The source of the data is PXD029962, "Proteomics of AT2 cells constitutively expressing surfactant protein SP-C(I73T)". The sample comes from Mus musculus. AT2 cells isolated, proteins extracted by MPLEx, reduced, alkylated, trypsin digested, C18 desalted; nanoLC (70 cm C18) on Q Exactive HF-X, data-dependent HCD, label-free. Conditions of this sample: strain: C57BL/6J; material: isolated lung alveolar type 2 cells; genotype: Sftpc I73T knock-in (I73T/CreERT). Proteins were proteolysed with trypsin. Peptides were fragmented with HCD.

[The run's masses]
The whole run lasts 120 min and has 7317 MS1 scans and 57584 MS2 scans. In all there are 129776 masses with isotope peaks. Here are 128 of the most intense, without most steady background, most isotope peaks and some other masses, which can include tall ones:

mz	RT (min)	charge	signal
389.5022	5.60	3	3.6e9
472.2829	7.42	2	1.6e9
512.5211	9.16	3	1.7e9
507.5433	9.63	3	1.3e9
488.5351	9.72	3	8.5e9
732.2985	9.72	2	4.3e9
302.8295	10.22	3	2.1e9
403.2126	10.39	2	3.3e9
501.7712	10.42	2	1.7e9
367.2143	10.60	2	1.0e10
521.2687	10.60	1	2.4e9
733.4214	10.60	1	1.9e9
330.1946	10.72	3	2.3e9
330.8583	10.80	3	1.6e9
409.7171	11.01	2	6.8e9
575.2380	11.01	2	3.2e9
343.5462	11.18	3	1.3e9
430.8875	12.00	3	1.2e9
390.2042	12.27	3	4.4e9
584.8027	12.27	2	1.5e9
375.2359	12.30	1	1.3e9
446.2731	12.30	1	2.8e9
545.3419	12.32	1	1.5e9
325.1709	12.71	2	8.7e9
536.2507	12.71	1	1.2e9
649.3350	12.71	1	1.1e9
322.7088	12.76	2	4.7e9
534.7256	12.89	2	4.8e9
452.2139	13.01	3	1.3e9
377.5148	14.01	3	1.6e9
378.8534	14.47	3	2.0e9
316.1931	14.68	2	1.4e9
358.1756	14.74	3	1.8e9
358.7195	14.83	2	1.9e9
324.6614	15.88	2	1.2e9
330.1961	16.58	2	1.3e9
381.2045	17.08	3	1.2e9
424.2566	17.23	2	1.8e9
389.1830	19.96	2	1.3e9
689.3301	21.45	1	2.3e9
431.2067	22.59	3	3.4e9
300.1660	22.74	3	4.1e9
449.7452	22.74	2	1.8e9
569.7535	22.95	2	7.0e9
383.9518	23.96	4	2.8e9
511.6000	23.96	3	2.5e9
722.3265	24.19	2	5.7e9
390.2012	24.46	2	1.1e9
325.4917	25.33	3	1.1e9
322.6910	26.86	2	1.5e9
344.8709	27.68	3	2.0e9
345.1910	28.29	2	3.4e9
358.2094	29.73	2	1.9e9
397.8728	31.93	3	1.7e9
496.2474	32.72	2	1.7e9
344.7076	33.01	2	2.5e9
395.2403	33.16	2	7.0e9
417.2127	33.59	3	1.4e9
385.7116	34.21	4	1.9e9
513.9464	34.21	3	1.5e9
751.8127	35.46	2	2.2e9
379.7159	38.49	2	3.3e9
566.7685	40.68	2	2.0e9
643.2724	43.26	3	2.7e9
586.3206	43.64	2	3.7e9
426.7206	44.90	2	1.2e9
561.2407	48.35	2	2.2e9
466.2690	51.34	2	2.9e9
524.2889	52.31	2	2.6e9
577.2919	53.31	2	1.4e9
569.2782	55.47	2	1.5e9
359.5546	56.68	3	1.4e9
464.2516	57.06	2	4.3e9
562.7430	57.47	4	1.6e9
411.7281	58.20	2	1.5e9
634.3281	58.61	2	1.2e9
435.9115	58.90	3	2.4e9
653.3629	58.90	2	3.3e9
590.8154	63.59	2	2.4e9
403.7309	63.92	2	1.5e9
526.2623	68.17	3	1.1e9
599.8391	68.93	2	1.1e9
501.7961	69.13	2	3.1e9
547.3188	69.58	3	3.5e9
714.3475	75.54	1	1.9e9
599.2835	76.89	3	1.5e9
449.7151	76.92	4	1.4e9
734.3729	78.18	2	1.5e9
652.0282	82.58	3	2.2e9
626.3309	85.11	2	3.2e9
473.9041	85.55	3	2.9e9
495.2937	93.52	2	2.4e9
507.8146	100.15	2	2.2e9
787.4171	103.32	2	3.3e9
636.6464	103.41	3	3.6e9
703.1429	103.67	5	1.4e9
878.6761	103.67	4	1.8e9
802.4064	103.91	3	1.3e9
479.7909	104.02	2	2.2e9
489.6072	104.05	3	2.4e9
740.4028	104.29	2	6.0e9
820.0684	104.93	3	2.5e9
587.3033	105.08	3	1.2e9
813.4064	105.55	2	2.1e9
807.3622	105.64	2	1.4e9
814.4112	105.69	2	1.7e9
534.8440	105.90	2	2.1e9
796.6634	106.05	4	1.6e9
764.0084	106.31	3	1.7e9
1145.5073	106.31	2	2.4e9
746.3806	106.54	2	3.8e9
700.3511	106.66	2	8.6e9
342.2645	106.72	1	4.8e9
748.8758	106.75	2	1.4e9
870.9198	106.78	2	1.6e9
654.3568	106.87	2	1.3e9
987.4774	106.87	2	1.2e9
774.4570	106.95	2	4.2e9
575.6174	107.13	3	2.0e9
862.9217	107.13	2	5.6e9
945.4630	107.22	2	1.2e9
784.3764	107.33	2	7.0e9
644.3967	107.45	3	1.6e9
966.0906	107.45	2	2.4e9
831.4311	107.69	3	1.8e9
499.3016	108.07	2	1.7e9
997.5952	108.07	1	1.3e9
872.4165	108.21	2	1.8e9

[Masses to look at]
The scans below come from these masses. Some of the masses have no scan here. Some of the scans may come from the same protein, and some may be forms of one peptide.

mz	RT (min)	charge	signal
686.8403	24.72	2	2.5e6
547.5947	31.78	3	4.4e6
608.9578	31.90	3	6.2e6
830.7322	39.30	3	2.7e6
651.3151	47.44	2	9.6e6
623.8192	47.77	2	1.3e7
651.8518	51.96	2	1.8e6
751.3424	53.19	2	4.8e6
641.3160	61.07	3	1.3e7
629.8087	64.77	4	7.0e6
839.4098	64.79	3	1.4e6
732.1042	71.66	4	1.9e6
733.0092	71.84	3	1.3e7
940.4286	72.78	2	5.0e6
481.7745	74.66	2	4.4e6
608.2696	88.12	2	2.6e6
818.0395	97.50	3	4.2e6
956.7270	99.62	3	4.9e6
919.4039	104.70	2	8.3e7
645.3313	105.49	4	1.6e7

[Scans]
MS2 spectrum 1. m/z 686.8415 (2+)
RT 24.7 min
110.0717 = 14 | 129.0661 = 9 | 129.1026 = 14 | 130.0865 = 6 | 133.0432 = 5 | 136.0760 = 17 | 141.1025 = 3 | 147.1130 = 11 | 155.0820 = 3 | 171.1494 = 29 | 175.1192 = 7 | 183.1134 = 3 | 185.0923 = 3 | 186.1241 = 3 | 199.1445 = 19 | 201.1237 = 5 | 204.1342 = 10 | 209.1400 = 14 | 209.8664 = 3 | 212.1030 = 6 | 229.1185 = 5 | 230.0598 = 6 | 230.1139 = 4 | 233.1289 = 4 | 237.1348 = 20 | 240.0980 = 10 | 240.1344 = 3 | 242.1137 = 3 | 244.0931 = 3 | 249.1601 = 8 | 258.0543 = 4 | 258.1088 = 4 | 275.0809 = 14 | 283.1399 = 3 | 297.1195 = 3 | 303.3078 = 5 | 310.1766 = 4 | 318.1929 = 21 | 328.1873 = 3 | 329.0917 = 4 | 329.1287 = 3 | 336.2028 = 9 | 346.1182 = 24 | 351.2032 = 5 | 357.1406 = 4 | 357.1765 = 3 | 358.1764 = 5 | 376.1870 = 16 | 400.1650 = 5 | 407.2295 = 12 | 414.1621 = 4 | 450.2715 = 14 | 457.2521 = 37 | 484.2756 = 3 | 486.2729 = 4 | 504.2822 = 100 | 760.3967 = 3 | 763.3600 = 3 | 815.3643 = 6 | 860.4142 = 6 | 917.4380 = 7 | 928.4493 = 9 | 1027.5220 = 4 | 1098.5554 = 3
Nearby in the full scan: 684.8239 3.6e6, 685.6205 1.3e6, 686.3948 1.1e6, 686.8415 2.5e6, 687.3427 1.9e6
Identified fragments: 147.11 = y1+, 310.18 = y2+, 407.23 = y3+, 504.28 = y4+, 763.36 = y7+, 860.41 = y8+, 917.44 = y9+, 199.14 = b2+, 328.19 = b3+, 129.10 = y1-H2O+, 130.09 = y1-NH3+, 486.27 = y4-H2O+, 171.15 = a2+, 242.11 = internal-GPS, 283.14 = internal-QGP, 357.14 = internal-PSGD, 357.18 = internal-VEQ, 358.18 = internal-PPY, 136.08 = imm(Y)
ID: VVEQGPSGDPPYK (99%)
Protein: Mucin-2 (Muc5b, E9Q5I3)

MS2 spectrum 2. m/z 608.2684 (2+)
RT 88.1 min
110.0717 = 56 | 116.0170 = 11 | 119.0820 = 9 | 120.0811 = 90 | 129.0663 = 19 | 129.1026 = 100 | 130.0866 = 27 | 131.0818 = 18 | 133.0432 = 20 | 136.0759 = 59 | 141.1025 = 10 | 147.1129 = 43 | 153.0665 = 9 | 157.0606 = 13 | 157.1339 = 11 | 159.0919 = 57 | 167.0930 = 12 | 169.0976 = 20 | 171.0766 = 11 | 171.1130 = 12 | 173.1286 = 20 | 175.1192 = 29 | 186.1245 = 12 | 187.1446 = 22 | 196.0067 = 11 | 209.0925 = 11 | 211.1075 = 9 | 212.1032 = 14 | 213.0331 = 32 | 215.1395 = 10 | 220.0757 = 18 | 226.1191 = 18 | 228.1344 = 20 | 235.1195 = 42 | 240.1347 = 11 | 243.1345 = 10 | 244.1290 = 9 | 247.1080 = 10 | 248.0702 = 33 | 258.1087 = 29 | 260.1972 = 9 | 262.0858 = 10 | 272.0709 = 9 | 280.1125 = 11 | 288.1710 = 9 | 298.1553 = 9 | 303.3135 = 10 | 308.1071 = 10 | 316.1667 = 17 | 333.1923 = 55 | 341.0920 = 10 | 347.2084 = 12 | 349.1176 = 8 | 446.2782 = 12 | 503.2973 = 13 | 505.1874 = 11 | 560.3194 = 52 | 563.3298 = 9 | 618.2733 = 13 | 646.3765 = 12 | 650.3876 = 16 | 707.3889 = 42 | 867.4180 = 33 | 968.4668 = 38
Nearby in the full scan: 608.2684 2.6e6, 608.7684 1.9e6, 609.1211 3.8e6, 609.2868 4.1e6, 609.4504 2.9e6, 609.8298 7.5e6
Identified fragments: 147.11 = y1+, 333.19 = y2+, 446.28 = y3+, 503.30 = y4+, 560.32 = y5+, 707.39 = y6+, 867.42 = y7+, 968.47 = y8+, 248.07 = b2+, 349.12 = b3+, 129.10 = y1-H2O+, 130.09 = y1-NH3+, 316.17 = y2-NH3+, 220.08 = a2+, 228.13 = internal-GGL, 120.08 = imm(F), 133.04 = imm(C(cam)), 159.09 = imm(W)
ID: SC[Carbamidomethyl]TC[Carbamidomethyl]FGGLWK (99%)
Protein: Mucin-2 (Muc5b, E9Q5I3)

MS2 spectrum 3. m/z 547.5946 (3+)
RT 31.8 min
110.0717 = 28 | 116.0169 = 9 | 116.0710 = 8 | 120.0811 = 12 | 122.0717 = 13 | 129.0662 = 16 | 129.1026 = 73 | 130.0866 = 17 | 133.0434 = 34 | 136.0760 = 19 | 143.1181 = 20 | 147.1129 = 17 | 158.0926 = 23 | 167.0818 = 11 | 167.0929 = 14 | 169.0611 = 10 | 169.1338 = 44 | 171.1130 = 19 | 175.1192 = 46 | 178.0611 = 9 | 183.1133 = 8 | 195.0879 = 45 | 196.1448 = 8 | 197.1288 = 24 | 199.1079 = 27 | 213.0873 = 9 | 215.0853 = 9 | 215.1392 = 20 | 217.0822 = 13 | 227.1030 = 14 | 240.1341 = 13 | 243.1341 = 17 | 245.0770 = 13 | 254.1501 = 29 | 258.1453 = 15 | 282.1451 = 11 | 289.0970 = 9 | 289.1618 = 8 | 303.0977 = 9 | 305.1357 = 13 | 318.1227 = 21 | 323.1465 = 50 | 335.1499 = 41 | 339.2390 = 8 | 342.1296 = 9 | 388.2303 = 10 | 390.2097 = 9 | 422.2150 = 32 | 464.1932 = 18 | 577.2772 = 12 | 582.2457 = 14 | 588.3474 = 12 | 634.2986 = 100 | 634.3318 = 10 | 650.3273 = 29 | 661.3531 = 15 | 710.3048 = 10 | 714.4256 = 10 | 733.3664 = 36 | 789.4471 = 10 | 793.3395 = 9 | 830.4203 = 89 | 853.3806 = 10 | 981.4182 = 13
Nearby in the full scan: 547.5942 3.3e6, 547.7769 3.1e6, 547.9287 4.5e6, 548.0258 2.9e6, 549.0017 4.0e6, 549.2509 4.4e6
Identified fragments: 175.12 = y1+, 335.15 = y2+, 464.19 = y3+, 577.28 = y4+, 634.30 = y5+, 733.37 = y6+, 830.42 = y7+, 195.09 = b2+, 323.15 = b3+, 422.22 = b4+, 582.25 = b5+, 710.30 = b6+, 158.09 = y1-NH3+, 318.12 = y2-NH3+, 305.14 = b3-H2O+, 793.34 = b7-H2O+, 167.09 = a2+, 143.12 = internal-GI-CO, 169.13 = internal-PV-CO, 171.11 = internal-GI, 197.13 = internal-PV, 199.11 = internal-TP, 215.14 = internal-IE-CO, 243.13 = internal-IE, 254.15 = internal-PVG, 289.10 = internal-C[Carbamidomethyl]Q, 110.07 = imm(H), 133.04 = imm(C(cam))
ID: GHQVC[Carbamidomethyl]QTPVGIEC[Carbamidomethyl]R (99%)
Protein: Mucin-2 (Muc5b, E9Q5I3)

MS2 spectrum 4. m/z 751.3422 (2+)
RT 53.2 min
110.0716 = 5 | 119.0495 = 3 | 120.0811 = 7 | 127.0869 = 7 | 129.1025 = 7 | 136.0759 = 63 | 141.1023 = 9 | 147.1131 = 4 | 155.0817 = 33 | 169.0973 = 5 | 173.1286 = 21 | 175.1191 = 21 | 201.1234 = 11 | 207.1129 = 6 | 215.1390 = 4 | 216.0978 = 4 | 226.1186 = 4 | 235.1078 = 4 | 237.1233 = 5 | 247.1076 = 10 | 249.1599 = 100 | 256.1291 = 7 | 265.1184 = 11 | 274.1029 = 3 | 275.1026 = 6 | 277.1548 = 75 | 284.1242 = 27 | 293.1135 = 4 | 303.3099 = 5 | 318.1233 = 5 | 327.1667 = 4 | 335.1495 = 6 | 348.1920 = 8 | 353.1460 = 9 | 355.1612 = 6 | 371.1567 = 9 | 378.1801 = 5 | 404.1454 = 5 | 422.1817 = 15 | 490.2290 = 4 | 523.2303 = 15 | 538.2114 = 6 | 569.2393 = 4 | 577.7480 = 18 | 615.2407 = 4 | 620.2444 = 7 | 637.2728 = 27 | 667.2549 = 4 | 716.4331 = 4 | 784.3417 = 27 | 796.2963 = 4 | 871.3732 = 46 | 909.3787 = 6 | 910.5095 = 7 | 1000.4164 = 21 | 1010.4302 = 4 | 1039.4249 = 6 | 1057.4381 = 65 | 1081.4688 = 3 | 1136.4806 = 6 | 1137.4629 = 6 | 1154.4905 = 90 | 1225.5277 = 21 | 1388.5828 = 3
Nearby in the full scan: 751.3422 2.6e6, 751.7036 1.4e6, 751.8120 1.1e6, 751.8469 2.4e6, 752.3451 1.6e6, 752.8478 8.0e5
Identified fragments: 175.12 = y1+, 335.15 = y2+, 422.18 = y3+, 523.23 = y4+, 637.27 = y5+, 784.34 = y6+, 871.37 = y7+, 1000.42 = y8+, 1057.44 = y9+, 1154.49 = y10+, 577.75 = y10++, 1225.53 = y11+, 1388.58 = y12+, 277.15 = b2+, 348.19 = b3+, 318.12 = y2-NH3+, 620.24 = y5-NH3+, 1039.42 = y9-H2O+, 1136.48 = y10-H2O+, 1137.46 = y10-NH3+, 569.24 = y10-NH3++, 249.16 = a2+, 127.09 = internal-PG-CO, 141.10 = internal-AP-CO, 155.08 = internal-PG, 169.10 = internal-AP, 207.11 = internal-YA-CO, 216.10 = internal-NT, 226.12 = internal-APG, 235.11 = internal-YA, 274.10 = internal-GES, 284.12 = internal-PGE, 355.16 = internal-APGE, 371.16 = internal-PGES, 120.08 = imm(F), 136.08 = imm(Y)
ID: IYAPGESFNTSC[Carbamidomethyl]R (99%)
Protein: Mucin-2 (Muc5b, E9Q5I3)

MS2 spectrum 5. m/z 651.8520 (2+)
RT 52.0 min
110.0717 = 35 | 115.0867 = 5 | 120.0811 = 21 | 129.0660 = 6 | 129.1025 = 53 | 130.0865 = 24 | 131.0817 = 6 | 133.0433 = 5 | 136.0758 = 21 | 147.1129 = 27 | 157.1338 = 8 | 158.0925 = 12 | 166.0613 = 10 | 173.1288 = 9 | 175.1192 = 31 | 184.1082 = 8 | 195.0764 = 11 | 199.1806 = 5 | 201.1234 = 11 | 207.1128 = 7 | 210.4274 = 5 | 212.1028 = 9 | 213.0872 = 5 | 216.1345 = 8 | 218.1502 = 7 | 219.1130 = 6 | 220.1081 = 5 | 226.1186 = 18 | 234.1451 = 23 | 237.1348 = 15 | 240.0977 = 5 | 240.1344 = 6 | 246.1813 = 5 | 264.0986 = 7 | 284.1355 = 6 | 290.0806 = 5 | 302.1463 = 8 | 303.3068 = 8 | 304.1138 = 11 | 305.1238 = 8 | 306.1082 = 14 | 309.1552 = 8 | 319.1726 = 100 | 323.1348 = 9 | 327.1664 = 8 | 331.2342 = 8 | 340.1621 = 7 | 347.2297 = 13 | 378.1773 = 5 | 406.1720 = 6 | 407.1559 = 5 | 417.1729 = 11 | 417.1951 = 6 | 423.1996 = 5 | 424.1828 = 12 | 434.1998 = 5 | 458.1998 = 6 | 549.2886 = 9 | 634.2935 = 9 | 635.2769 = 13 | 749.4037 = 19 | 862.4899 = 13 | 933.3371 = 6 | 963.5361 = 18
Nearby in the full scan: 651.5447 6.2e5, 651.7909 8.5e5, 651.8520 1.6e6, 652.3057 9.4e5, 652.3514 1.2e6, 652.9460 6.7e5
Identified fragments: 147.11 = y1+, 234.15 = y2+, 347.23 = y3+, 549.29 = y5+, 749.40 = y7+, 862.49 = y8+, 963.54 = y9+, 212.10 = b2+, 340.16 = b3+, 129.10 = y1-H2O+, 130.09 = y1-NH3+, 216.13 = y2-H2O+, 195.08 = b2-NH3+, 323.13 = b3-NH3+, 423.20 = b4-H2O+, 424.18 = b4-NH3+, 184.11 = a2+, 304.11 = internal-TSD, 309.16 = internal-PQT-H2O, 327.17 = internal-PQT, 417.20 = internal-TSDI
ID: NPQTLVTSDISK (99%)
Protein: Mucin-2 (Muc5b, E9Q5I3)

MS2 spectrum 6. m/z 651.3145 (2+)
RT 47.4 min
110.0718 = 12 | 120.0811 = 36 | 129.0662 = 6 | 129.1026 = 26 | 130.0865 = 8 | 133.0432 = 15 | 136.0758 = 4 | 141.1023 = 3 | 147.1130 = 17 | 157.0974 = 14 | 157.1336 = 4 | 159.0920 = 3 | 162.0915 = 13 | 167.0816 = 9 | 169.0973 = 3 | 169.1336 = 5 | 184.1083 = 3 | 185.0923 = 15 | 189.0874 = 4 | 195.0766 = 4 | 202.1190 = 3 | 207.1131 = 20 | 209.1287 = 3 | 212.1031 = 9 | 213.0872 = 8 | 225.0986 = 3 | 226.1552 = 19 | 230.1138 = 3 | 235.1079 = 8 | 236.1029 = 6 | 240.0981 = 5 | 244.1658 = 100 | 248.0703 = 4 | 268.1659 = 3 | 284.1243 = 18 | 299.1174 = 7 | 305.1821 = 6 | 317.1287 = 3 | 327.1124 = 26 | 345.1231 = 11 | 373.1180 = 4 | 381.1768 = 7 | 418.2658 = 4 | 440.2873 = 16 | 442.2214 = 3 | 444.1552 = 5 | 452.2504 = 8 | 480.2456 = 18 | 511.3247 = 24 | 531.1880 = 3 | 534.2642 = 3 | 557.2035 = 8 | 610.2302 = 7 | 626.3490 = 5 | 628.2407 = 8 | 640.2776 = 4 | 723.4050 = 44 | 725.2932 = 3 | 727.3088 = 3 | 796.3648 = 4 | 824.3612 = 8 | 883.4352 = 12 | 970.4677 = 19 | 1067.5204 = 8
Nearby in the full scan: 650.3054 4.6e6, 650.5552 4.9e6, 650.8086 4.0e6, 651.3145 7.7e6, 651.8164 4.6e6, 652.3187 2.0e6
Identified fragments: 147.11 = y1+, 244.17 = y2+, 440.29 = y4+, 511.32 = y5+, 626.35 = y6+, 723.41 = y7+, 883.44 = y8+, 442.22 = y8++, 970.47 = y9+, 1067.52 = y10+, 534.26 = y10++, 235.11 = b2+, 129.10 = y1-H2O+, 130.09 = y1-NH3+, 226.16 = y2-H2O+, 207.11 = a2+, 141.10 = internal-AP-CO, 157.10 = internal-SP-CO, 167.08 = internal-SP-H2O, 169.10 = internal-AP, 185.09 = internal-SP, 213.09 = internal-PD, 248.07 = internal-SC[Carbamidomethyl], 268.17 = internal-APV, 284.12 = internal-PDA, 327.11 = internal-PSC[Carbamidomethyl]-H2O, 345.12 = internal-PSC[Carbamidomethyl], 373.12 = internal-C[Carbamidomethyl]PD, 381.18 = internal-PDAP, 444.16 = internal-C[Carbamidomethyl]PDA, 480.25 = internal-PDAPV, 557.20 = internal-PSC[Carbamidomethyl]PD, 628.24 = internal-PSC[Carbamidomethyl]PDA, 120.08 = imm(F), 133.04 = imm(C(cam))
ID: FSPSC[Carbamidomethyl]PDAPVPK (99%)
Protein: Mucin-2 (Muc5b, E9Q5I3)

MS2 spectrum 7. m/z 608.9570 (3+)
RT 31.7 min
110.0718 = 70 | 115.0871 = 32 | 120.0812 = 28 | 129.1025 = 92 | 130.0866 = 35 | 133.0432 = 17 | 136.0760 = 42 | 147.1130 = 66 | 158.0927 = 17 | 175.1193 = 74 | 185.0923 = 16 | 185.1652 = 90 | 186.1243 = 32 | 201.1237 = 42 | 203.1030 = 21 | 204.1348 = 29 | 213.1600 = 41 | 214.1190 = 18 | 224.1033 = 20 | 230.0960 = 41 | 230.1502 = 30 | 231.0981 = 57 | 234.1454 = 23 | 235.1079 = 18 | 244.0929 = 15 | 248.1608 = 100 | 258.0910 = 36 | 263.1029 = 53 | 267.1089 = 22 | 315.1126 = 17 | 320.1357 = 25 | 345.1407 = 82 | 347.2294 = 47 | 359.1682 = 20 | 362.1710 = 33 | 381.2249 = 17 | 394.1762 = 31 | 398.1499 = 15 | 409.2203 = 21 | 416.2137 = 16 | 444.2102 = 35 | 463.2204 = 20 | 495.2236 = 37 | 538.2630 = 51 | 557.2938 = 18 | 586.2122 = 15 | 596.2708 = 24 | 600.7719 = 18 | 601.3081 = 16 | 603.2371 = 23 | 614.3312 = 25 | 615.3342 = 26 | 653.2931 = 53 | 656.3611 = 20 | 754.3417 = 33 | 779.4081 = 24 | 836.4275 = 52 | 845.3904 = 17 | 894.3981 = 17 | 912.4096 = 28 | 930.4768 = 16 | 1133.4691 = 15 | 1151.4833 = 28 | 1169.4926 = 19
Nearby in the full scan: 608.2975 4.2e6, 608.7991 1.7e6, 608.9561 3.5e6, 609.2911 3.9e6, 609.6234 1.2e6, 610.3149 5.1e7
Identified fragments: 147.11 = y1+, 234.15 = y2+, 394.18 = y3+, 495.22 = y4+, 596.27 = y5+, 653.29 = y6+, 754.34 = y7+, 912.41 = y9+, 1169.49 = y11+, 213.16 = b2+, 557.29 = b5+, 656.36 = b6+, 129.10 = y1-H2O+, 130.09 = y1-NH3+, 894.40 = y9-H2O+, 1151.48 = y11-H2O+, 185.17 = a2+, 315.11 = internal-PC[Carbamidomethyl]G, 345.14 = internal-TEN, 444.21 = internal-VTEN, 133.04 = imm(C(cam))
ID: IVTENVPC[Carbamidomethyl]GTTGTTC[Carbamidomethyl]SK (99%)
Protein: Mucin-2 (Muc5b, E9Q5I3)

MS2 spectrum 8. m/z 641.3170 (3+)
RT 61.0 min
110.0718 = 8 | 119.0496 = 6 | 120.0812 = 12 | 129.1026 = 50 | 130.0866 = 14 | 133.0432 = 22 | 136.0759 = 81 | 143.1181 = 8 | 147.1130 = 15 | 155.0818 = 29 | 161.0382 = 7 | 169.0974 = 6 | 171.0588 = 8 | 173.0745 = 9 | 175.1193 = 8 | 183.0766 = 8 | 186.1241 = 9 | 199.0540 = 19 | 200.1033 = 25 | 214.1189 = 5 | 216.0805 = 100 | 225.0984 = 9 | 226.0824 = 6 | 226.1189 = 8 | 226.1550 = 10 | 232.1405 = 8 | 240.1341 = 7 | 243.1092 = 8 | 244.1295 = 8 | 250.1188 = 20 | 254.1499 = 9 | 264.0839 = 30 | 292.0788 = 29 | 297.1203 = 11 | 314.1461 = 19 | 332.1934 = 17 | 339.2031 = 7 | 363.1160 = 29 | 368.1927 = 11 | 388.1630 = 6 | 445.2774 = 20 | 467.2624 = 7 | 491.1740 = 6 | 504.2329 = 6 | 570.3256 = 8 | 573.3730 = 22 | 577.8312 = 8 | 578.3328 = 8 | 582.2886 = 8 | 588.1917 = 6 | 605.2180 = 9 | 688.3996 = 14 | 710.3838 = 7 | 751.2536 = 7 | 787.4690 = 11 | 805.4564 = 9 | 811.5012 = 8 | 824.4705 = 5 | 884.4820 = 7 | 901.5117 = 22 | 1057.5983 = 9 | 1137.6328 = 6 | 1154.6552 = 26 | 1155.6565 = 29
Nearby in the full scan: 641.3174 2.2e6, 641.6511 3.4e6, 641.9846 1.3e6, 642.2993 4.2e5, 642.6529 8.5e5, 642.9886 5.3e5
Identified fragments: 147.11 = y1+, 332.19 = y3+, 445.28 = y4+, 573.37 = y5+, 688.40 = y6+, 787.47 = y7+, 901.51 = y8+, 1057.60 = y10+, 1154.66 = y11+, 577.83 = y11++, 292.08 = b2+, 363.12 = b3+, 491.17 = b4+, 605.22 = b5+, 129.10 = y1-H2O+, 130.09 = y1-NH3+, 884.48 = y8-NH3+, 1137.63 = y11-NH3+, 588.19 = b5-NH3+, 751.25 = b6-NH3+, 133.04 = a1+, 264.08 = a2+, 155.08 = internal-PG, 186.12 = internal-VN-CO, 200.10 = internal-AQ, 214.12 = internal-VN, 243.11 = internal-QN, 244.13 = internal-DK, 254.15 = internal-PGV, 314.15 = internal-AQN, 368.19 = internal-PGVN, 467.26 = internal-PGVNV, 582.29 = internal-PGVNVD, 136.08 = imm(Y), 578.33 = y11++ isotope, 1155.66 = y11+ isotope
ID: C[Carbamidomethyl]MAQNYPGVNVDKLGQK (99%)
Protein: Mucin-2 (Muc5b, E9Q5I3)

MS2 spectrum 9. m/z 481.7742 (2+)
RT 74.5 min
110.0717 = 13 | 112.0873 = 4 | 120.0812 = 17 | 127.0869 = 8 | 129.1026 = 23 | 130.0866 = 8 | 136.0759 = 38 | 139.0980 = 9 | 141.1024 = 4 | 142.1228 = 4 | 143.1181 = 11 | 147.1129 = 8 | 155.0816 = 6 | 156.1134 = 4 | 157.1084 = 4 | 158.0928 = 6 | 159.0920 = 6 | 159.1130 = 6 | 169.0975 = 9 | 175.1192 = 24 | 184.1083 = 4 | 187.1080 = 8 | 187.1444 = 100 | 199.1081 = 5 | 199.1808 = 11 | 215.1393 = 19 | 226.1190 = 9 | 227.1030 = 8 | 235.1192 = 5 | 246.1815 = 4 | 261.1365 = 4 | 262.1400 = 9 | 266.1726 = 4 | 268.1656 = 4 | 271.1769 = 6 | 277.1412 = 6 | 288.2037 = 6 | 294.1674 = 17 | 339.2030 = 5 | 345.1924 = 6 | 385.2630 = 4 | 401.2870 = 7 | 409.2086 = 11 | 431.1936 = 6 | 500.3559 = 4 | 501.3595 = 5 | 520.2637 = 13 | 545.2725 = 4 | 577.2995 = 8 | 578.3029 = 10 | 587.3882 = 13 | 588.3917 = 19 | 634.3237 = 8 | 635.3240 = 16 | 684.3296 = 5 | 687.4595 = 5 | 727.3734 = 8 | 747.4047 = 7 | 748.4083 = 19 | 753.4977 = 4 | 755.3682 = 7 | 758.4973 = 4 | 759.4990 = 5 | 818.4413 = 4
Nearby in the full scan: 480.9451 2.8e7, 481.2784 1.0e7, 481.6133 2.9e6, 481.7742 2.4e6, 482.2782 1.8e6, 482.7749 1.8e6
Identified fragments: 147.11 = y1+, 262.14 = y2+, 409.21 = y3+, 577.30 = y5+, 634.32 = y6+, 747.40 = y7+, 215.14 = b2+, 129.10 = y1-H2O+, 130.09 = y1-NH3+, 187.14 = a2+, 226.12 = internal-GPA, 268.17 = internal-LGP, 339.20 = internal-LGPA, 431.19 = internal-PAFD, 120.08 = imm(F), 578.30 = y5+ isotope, 635.32 = y6+ isotope, 748.41 = y7+ isotope
ID: TLLGPAFDK with an M+1 precursor (90%)
Protein: Mucin-2 (Muc5b, E9Q5I3)

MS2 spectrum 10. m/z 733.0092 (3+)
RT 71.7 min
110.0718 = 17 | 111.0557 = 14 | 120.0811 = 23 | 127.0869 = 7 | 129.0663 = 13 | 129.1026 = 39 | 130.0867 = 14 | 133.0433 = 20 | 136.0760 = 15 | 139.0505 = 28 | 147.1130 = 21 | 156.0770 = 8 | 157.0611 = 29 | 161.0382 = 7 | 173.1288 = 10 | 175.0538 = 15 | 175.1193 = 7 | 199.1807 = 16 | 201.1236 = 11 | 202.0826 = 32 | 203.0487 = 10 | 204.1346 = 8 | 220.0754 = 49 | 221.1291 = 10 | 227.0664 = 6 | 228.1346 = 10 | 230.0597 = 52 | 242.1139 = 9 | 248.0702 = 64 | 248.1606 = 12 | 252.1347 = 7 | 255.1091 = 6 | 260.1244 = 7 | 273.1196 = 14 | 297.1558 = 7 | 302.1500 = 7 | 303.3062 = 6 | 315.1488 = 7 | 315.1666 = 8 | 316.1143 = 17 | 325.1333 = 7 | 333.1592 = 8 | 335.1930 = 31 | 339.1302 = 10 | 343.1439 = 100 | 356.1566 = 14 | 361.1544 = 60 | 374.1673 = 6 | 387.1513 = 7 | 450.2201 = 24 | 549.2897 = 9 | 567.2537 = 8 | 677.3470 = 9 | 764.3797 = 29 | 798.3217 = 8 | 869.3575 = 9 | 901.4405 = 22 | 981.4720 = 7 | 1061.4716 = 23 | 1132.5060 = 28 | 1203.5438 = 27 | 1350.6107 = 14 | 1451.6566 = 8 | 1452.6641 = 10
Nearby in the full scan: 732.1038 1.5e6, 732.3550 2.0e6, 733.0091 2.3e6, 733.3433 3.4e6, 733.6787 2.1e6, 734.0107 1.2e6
Identified fragments: 147.11 = y1+, 248.16 = y2+, 335.19 = y3+, 450.22 = y4+, 549.29 = y5+, 677.35 = y6+, 764.38 = y7+, 901.44 = y8+, 1061.47 = y9+, 1132.51 = y10+, 1203.54 = y11+, 1350.61 = y12+, 1451.66 = y13+, 248.07 = b2+, 361.15 = b3+, 129.10 = y1-H2O+, 130.09 = y1-NH3+, 230.06 = b2-H2O+, 343.14 = b3-H2O+, 133.04 = a1+, 220.08 = a2+, 333.16 = a3+, 173.13 = internal-SI-CO, 201.12 = internal-SI, 202.08 = internal-NS, 228.13 = internal-IN, 242.11 = internal-SAT-H2O, 255.11 = internal-NSA-H2O, 260.12 = internal-SAT, 273.12 = internal-NSA, 297.16 = internal-INS-H2O, 315.17 = internal-INS, 374.17 = internal-NSAT, 110.07 = imm(H), 120.08 = imm(F), 1452.66 = y13+ isotope
ID: C[Carbamidomethyl]SIINSATFAAC[Carbamidomethyl]HSQVDSTK (99%)
Protein: Mucin-2 (Muc5b, E9Q5I3)

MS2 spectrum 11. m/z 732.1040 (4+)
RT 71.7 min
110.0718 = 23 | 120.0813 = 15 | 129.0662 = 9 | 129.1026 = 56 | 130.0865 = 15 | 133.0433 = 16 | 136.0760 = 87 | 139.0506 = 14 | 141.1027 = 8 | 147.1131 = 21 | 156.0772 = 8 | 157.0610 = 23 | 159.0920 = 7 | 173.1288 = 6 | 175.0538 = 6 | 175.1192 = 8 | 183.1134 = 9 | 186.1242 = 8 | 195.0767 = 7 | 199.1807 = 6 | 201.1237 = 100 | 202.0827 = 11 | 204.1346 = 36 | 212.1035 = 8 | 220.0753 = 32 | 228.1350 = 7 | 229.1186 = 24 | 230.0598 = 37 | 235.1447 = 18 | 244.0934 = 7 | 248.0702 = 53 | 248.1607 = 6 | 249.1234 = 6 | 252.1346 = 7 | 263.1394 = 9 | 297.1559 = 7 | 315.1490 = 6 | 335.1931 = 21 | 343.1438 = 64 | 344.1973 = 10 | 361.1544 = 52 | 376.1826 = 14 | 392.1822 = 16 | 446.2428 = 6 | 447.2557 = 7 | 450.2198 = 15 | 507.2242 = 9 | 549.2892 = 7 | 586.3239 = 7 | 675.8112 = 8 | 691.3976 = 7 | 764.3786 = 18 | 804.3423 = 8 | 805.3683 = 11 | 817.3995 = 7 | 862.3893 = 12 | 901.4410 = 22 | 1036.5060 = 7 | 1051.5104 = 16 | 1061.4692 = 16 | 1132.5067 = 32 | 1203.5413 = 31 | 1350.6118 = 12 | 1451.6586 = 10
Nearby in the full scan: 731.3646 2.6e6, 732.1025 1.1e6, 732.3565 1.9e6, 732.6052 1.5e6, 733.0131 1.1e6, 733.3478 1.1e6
Compared with scan 10, the neutral mass is about 728.38 Da heavier. Shared peaks include that scan's y5+, y7+, y8+, y9+, y10+, y11+, y12+ and y13+.
Identified fragments: 147.11 = y1+, 248.16 = y2+, 335.19 = y3+, 450.22 = y4+, 549.29 = y5+, 764.38 = y7+, 901.44 = y8+, 1061.47 = y9+, 1132.51 = y10+, 1203.54 = y11+, 1350.61 = y12+, 675.81 = y12++, 1451.66 = y13+, 805.37 = y15++, 862.39 = y16++, 129.10 = y1-H2O+, 130.09 = y1-NH3+, 343.14 = internal-C[Carbamidomethyl]SI-H2O, 361.15 = internal-C[Carbamidomethyl]SI, 110.07 = imm(H), 120.08 = imm(F), 133.04 = imm(C(cam))
ID: SWAQKKC[Carbamidomethyl]SIINSATFAAC[Carbamidomethyl]HSQVDSTK (90%)
Protein: Mucin-2 (Muc5b, E9Q5I3)

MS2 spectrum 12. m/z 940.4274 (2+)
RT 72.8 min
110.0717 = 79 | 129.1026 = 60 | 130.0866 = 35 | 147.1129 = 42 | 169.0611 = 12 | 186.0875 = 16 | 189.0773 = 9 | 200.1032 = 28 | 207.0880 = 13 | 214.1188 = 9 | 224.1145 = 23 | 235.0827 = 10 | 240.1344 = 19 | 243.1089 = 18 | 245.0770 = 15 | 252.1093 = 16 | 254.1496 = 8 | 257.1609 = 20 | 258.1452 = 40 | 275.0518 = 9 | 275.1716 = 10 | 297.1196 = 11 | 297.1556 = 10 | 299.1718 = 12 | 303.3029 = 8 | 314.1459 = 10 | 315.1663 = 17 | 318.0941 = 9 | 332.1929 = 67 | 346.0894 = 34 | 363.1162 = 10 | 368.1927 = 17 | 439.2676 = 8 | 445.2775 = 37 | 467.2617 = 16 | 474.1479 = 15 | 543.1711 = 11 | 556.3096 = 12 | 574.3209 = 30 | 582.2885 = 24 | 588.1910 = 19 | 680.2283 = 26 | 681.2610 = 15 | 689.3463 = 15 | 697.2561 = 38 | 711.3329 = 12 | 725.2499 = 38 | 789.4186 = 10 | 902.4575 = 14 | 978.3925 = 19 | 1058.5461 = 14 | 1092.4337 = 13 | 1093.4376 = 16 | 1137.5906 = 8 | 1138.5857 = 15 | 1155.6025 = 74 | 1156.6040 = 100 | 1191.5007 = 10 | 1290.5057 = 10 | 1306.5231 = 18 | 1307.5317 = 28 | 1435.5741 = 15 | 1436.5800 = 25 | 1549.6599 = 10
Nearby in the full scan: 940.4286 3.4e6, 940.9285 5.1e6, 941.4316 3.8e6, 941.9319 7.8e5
Identified fragments: 147.11 = y1+, 275.17 = y2+, 332.19 = y3+, 445.28 = y4+, 574.32 = y5+, 689.35 = y6+, 902.46 = y8+, 1058.55 = y10+, 1155.60 = y11+, 275.05 = b2+, 346.09 = b3+, 474.15 = b4+, 588.19 = b5+, 725.25 = b6+, 978.39 = b9+, 1092.43 = b10+, 1191.50 = b11+, 1306.52 = b12+, 1435.57 = b13+, 129.10 = y1-H2O+, 130.09 = y1-NH3+, 257.16 = y2-H2O+, 258.15 = y2-NH3+, 315.17 = y3-NH3+, 556.31 = y5-H2O+, 1137.59 = y11-H2O+, 318.09 = a3+, 697.26 = a6+, 186.09 = internal-GQ, 200.10 = internal-AQ, 214.12 = internal-VN, 224.11 = internal-NH-CO, 243.11 = internal-QN, 245.08 = internal-DE, 252.11 = internal-NH, 254.15 = internal-PGV, 299.17 = internal-LGQ, 314.15 = internal-AQN, 368.19 = internal-PGVN, 467.26 = internal-PGVNV, 582.29 = internal-PGVNVD, 110.07 = imm(H), 1093.44 = b10+ isotope, 1156.60 = y11+ isotope, 1307.53 = b12+ isotope, 1436.58 = b13+ isotope
ID: C[Pyro-carbamidomethyl]MAQNHPGVNVDELGQK (75%); else something unlisted (25%)
Protein: Mucin-2 (Muc5b, E9Q5I3), if the peptide is right

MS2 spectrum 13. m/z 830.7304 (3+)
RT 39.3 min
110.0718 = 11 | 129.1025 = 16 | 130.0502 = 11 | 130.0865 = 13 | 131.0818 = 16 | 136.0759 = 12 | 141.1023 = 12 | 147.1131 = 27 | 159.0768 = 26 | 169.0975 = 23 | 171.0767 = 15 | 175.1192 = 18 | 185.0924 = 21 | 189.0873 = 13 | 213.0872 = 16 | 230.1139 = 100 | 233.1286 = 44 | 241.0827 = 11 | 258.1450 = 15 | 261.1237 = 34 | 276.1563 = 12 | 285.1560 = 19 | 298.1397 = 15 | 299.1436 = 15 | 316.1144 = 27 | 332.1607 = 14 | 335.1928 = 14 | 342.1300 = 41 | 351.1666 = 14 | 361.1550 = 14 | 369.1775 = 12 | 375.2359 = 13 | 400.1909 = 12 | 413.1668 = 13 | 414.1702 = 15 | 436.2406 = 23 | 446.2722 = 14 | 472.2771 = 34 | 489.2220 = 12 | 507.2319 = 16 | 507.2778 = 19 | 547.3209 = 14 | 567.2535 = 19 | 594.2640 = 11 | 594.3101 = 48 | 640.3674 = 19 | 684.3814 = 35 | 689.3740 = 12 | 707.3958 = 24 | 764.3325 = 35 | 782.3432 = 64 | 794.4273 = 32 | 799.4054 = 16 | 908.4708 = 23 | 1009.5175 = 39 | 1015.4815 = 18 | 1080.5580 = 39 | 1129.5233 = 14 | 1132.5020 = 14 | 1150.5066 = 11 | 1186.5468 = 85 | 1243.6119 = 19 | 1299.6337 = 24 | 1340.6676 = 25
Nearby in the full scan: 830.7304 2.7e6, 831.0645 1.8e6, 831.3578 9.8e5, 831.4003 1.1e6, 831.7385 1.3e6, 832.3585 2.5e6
Identified fragments: 147.11 = y1+, 335.19 = y3+, 436.24 = y4+, 507.28 = y5+, 594.31 = y6+, 707.40 = y7+, 794.43 = y8+, 908.47 = y9+, 1009.52 = y10+, 1080.56 = y11+, 1243.61 = y12+, 1340.67 = y13+, 189.09 = b2+, 567.25 = b6+, 782.34 = b8+, 1150.51 = b12+, 129.10 = y1-H2O+, 130.09 = y1-NH3+, 171.08 = b2-H2O+, 764.33 = b8-H2O+, 1132.50 = b12-H2O+, 332.16 = internal-PYA, 369.18 = internal-PPSS, 507.23 = internal-PGHSQ, 110.07 = imm(H), 136.08 = imm(Y)
ID: STSPGHSQPPSSPYATNSLSATTSK (99%)
Protein: Mucin-2 (Muc5b, E9Q5I3)
Likely co-fragmented peptide: SAAMLGNSEDHTALSR, charge 2, m/z 830.39; its peaks: 159.08 = b2+, 175.12 = y1+, 230.11 = b3+, 361.16 = b4+, 375.24 = y3+, 446.27 = y4+, 547.32 = y5+, 684.38 = y6+, 799.41 = y7+, 1015.48 = y9+, 1129.52 = y10+, 1186.55 = y11+, 1299.63 = y12+

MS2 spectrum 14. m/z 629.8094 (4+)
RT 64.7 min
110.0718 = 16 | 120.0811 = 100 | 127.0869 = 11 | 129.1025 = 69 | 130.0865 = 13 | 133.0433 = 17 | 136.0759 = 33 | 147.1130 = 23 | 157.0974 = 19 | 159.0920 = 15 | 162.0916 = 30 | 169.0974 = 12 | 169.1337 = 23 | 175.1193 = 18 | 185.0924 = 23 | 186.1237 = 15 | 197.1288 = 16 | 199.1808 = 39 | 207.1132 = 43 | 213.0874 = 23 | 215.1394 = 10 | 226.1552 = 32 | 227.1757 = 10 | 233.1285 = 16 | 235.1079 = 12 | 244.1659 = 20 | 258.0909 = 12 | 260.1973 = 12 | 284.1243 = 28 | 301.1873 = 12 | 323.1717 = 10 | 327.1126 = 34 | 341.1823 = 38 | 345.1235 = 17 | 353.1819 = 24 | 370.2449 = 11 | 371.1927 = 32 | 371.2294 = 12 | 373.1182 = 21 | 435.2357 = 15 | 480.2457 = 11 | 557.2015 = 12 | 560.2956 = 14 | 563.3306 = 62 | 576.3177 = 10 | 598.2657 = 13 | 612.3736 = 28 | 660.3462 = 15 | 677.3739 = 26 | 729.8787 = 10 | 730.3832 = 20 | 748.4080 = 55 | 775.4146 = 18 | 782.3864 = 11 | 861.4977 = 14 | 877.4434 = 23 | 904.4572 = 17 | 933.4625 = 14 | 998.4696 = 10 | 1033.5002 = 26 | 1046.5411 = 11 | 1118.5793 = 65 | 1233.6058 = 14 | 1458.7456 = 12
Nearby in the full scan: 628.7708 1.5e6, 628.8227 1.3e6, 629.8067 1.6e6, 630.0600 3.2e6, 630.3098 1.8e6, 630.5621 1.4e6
Against scan 6, the neutral mass is about 1214.59 Da heavier. Shared peaks include that scan's b2+ and y1+. Shifted by that mass: that scan's y2+ to 1458.75 (y12+ here).
Identified fragments: 147.11 = y1+, 563.33 = y4+, 677.37 = y5+, 748.41 = y6+, 861.50 = y7+, 341.18 = y8+++, 1118.58 = y9+, 1233.61 = y10+, 1458.75 = y12+, 729.88 = y12++, 235.11 = b2+, 129.10 = y1-H2O+, 130.09 = y1-NH3+, 660.35 = y5-NH3+, 207.11 = a2+, 284.12 = internal-PDA, 327.11 = internal-PSC[Carbamidomethyl]-H2O, 345.12 = internal-PSC[Carbamidomethyl], 373.12 = internal-C[Carbamidomethyl]PD, 480.25 = internal-PDAPV, 557.20 = internal-PSC[Carbamidomethyl]PD, 598.27 = internal-PKDPC[Carbamidomethyl], 120.08 = imm(F), 133.04 = imm(C(cam)), 136.08 = imm(Y)
ID: FSPSC[Carbamidomethyl]PDAPVPKDPC[Carbamidomethyl]IANPYRK (90%)
Protein: Mucin-2 (Muc5b, E9Q5I3)

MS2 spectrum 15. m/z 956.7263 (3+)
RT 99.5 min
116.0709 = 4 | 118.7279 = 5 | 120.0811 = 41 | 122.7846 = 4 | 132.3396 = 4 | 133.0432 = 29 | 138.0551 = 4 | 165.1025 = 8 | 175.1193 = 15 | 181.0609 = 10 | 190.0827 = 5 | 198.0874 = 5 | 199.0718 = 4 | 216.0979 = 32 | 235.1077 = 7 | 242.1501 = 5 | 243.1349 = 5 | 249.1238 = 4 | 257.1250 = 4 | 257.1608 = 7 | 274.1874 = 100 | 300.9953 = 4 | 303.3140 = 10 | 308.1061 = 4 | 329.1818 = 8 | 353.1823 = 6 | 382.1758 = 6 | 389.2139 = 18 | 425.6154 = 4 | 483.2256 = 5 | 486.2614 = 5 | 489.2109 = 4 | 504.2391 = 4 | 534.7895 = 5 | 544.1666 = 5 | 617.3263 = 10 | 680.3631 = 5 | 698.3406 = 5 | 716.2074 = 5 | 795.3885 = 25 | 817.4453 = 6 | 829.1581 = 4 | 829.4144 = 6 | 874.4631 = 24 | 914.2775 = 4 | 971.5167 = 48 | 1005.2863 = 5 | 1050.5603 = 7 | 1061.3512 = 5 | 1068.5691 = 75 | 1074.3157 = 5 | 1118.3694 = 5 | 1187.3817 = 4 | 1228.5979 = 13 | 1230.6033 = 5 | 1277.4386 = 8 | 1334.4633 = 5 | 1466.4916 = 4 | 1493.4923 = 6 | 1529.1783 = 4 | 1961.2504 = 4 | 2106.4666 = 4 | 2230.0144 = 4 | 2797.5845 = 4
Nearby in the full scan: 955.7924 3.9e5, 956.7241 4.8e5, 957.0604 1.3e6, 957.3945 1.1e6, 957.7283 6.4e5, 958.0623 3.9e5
Identified fragments: 175.12 = y1+, 274.19 = y2+, 389.21 = y3+, 504.24 = y4+, 617.33 = y5+, 817.45 = y7+, 874.46 = y8+, 971.52 = y9+, 486.26 = y9++, 1068.57 = y10+, 534.79 = y10++, 1228.60 = y11+, 216.10 = b2+, 329.18 = b3+, 489.21 = b4+, 1493.49 = b12+, 257.16 = y2-NH3+, 1050.56 = y10-H2O+, 198.09 = b2-H2O+, 199.07 = b2-NH3+, 242.15 = internal-QL, 308.11 = internal-C[Carbamidomethyl]F, 353.18 = internal-PPGT, 544.17 = internal-DHC[Carbamidomethyl]M, 120.08 = imm(F), 133.04 = imm(C(cam))
ID: SQLC[Carbamidomethyl]EDHC[Carbamidomethyl]MDGC[Carbamidomethyl]FC[Carbamidomethyl]PPGTVLDDVR (99%)
Protein: Mucin-2 (Muc5b, E9Q5I3)

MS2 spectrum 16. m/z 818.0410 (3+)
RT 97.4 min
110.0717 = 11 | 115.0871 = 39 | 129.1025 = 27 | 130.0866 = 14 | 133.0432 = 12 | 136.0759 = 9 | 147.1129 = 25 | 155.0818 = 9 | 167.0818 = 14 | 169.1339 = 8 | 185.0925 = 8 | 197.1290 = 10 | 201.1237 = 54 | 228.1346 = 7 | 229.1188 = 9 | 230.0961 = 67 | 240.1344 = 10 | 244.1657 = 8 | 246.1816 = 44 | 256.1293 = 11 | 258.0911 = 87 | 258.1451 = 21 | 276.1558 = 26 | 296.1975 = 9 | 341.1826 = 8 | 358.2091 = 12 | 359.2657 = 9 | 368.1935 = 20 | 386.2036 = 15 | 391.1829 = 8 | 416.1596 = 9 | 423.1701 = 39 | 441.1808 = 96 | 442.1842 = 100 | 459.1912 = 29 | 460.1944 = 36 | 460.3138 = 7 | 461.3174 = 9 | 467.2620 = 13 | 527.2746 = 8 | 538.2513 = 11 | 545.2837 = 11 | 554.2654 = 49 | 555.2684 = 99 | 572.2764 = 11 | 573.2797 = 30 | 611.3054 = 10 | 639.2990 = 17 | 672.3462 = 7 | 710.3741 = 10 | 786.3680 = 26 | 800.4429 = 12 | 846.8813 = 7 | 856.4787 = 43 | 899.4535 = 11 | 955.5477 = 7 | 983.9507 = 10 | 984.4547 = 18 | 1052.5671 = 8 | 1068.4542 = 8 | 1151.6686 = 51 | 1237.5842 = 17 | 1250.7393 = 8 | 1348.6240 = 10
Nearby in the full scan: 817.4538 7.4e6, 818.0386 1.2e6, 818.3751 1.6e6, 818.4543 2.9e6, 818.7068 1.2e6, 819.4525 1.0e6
Identified fragments: 147.11 = y1+, 276.16 = y2+, 391.18 = y3+, 538.25 = y4+, 639.30 = y5+, 786.37 = y6+, 899.45 = y7+, 1237.58 = y11+, 983.95 = y18++, 229.12 = b2+, 129.10 = y1-H2O+, 130.09 = y1-NH3+, 258.15 = y2-H2O+, 1348.62 = y12-NH3+, 201.12 = a2+, 110.07 = imm(H), 133.04 = imm(C(cam)), 984.45 = y18++ isotope
ID: DLPC[Carbamidomethyl]PGTC[Carbamidomethyl]SVQGGSHIFTFDEK (90%)
Protein: Mucin-2 (Muc5b, E9Q5I3)
Likely co-fragmented peptide: GTAGVVPVVPGEVEVVK, charge 2, m/z 818.47; its peaks: 246.18 = y2+, 386.20 = b5+, 856.48 = y8+, 955.55 = y9+, 1151.67 = y11+, 1250.74 = y12+

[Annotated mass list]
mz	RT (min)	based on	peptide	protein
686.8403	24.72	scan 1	VVEQGPSGDPPYK	Muc5b
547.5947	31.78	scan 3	GHQVC[Carbamidomethyl]QTPVGIEC[Carbamidomethyl]R	Muc5b
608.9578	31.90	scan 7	IVTENVPC[Carbamidomethyl]GTTGTTC[Carbamidomethyl]SK	Muc5b
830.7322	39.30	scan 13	STSPGHSQPPSSPYATNSLSATTSK	Muc5b
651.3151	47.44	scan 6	FSPSC[Carbamidomethyl]PDAPVPK	Muc5b
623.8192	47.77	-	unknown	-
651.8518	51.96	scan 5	NPQTLVTSDISK	Muc5b
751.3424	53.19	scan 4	IYAPGESFNTSC[Carbamidomethyl]R	Muc5b
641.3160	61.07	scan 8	C[Carbamidomethyl]MAQNYPGVNVDKLGQK	Muc5b
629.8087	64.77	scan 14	FSPSC[Carbamidomethyl]PDAPVPKDPC[Carbamidomethyl]IANPYRK	Muc5b
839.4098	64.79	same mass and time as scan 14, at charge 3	FSPSC[Carbamidomethyl]PDAPVPKDPC[Carbamidomethyl]IANPYRK	Muc5b
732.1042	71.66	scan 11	SWAQKKC[Carbamidomethyl]SIINSATFAAC[Carbamidomethyl]HSQVDSTK	Muc5b
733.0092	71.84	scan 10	C[Carbamidomethyl]SIINSATFAAC[Carbamidomethyl]HSQVDSTK	Muc5b
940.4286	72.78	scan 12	C[Pyro-carbamidomethyl]MAQNHPGVNVDELGQK (uncertain)	Muc5b, if the peptide is right
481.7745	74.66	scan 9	TLLGPAFDK with an M+1 precursor	Muc5b
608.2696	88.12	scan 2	SC[Carbamidomethyl]TC[Carbamidomethyl]FGGLWK	Muc5b
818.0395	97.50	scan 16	DLPC[Carbamidomethyl]PGTC[Carbamidomethyl]SVQGGSHIFTFDEK	Muc5b
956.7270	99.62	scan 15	SQLC[Carbamidomethyl]EDHC[Carbamidomethyl]MDGC[Carbamidomethyl]FC[Carbamidomethyl]PPGTVLDDVR	Muc5b
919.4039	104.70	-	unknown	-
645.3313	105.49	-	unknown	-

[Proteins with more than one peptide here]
- Scans 1, 2, 3, 4, 5, 6, 7, 8, 9, 10, 11, 13, 14, 15 and 16: 15 peptides of Mucin-2 (Muc5b, E9Q5I3). These scans cover residues 269-277, 356-379, 397-419, 422-443, 942-958, 978-990, 1063-1110, 1374-1387, 1911-1927, 2060-2084 and 2935-2946 of its 4800 residues. Scan 12 may belong here too.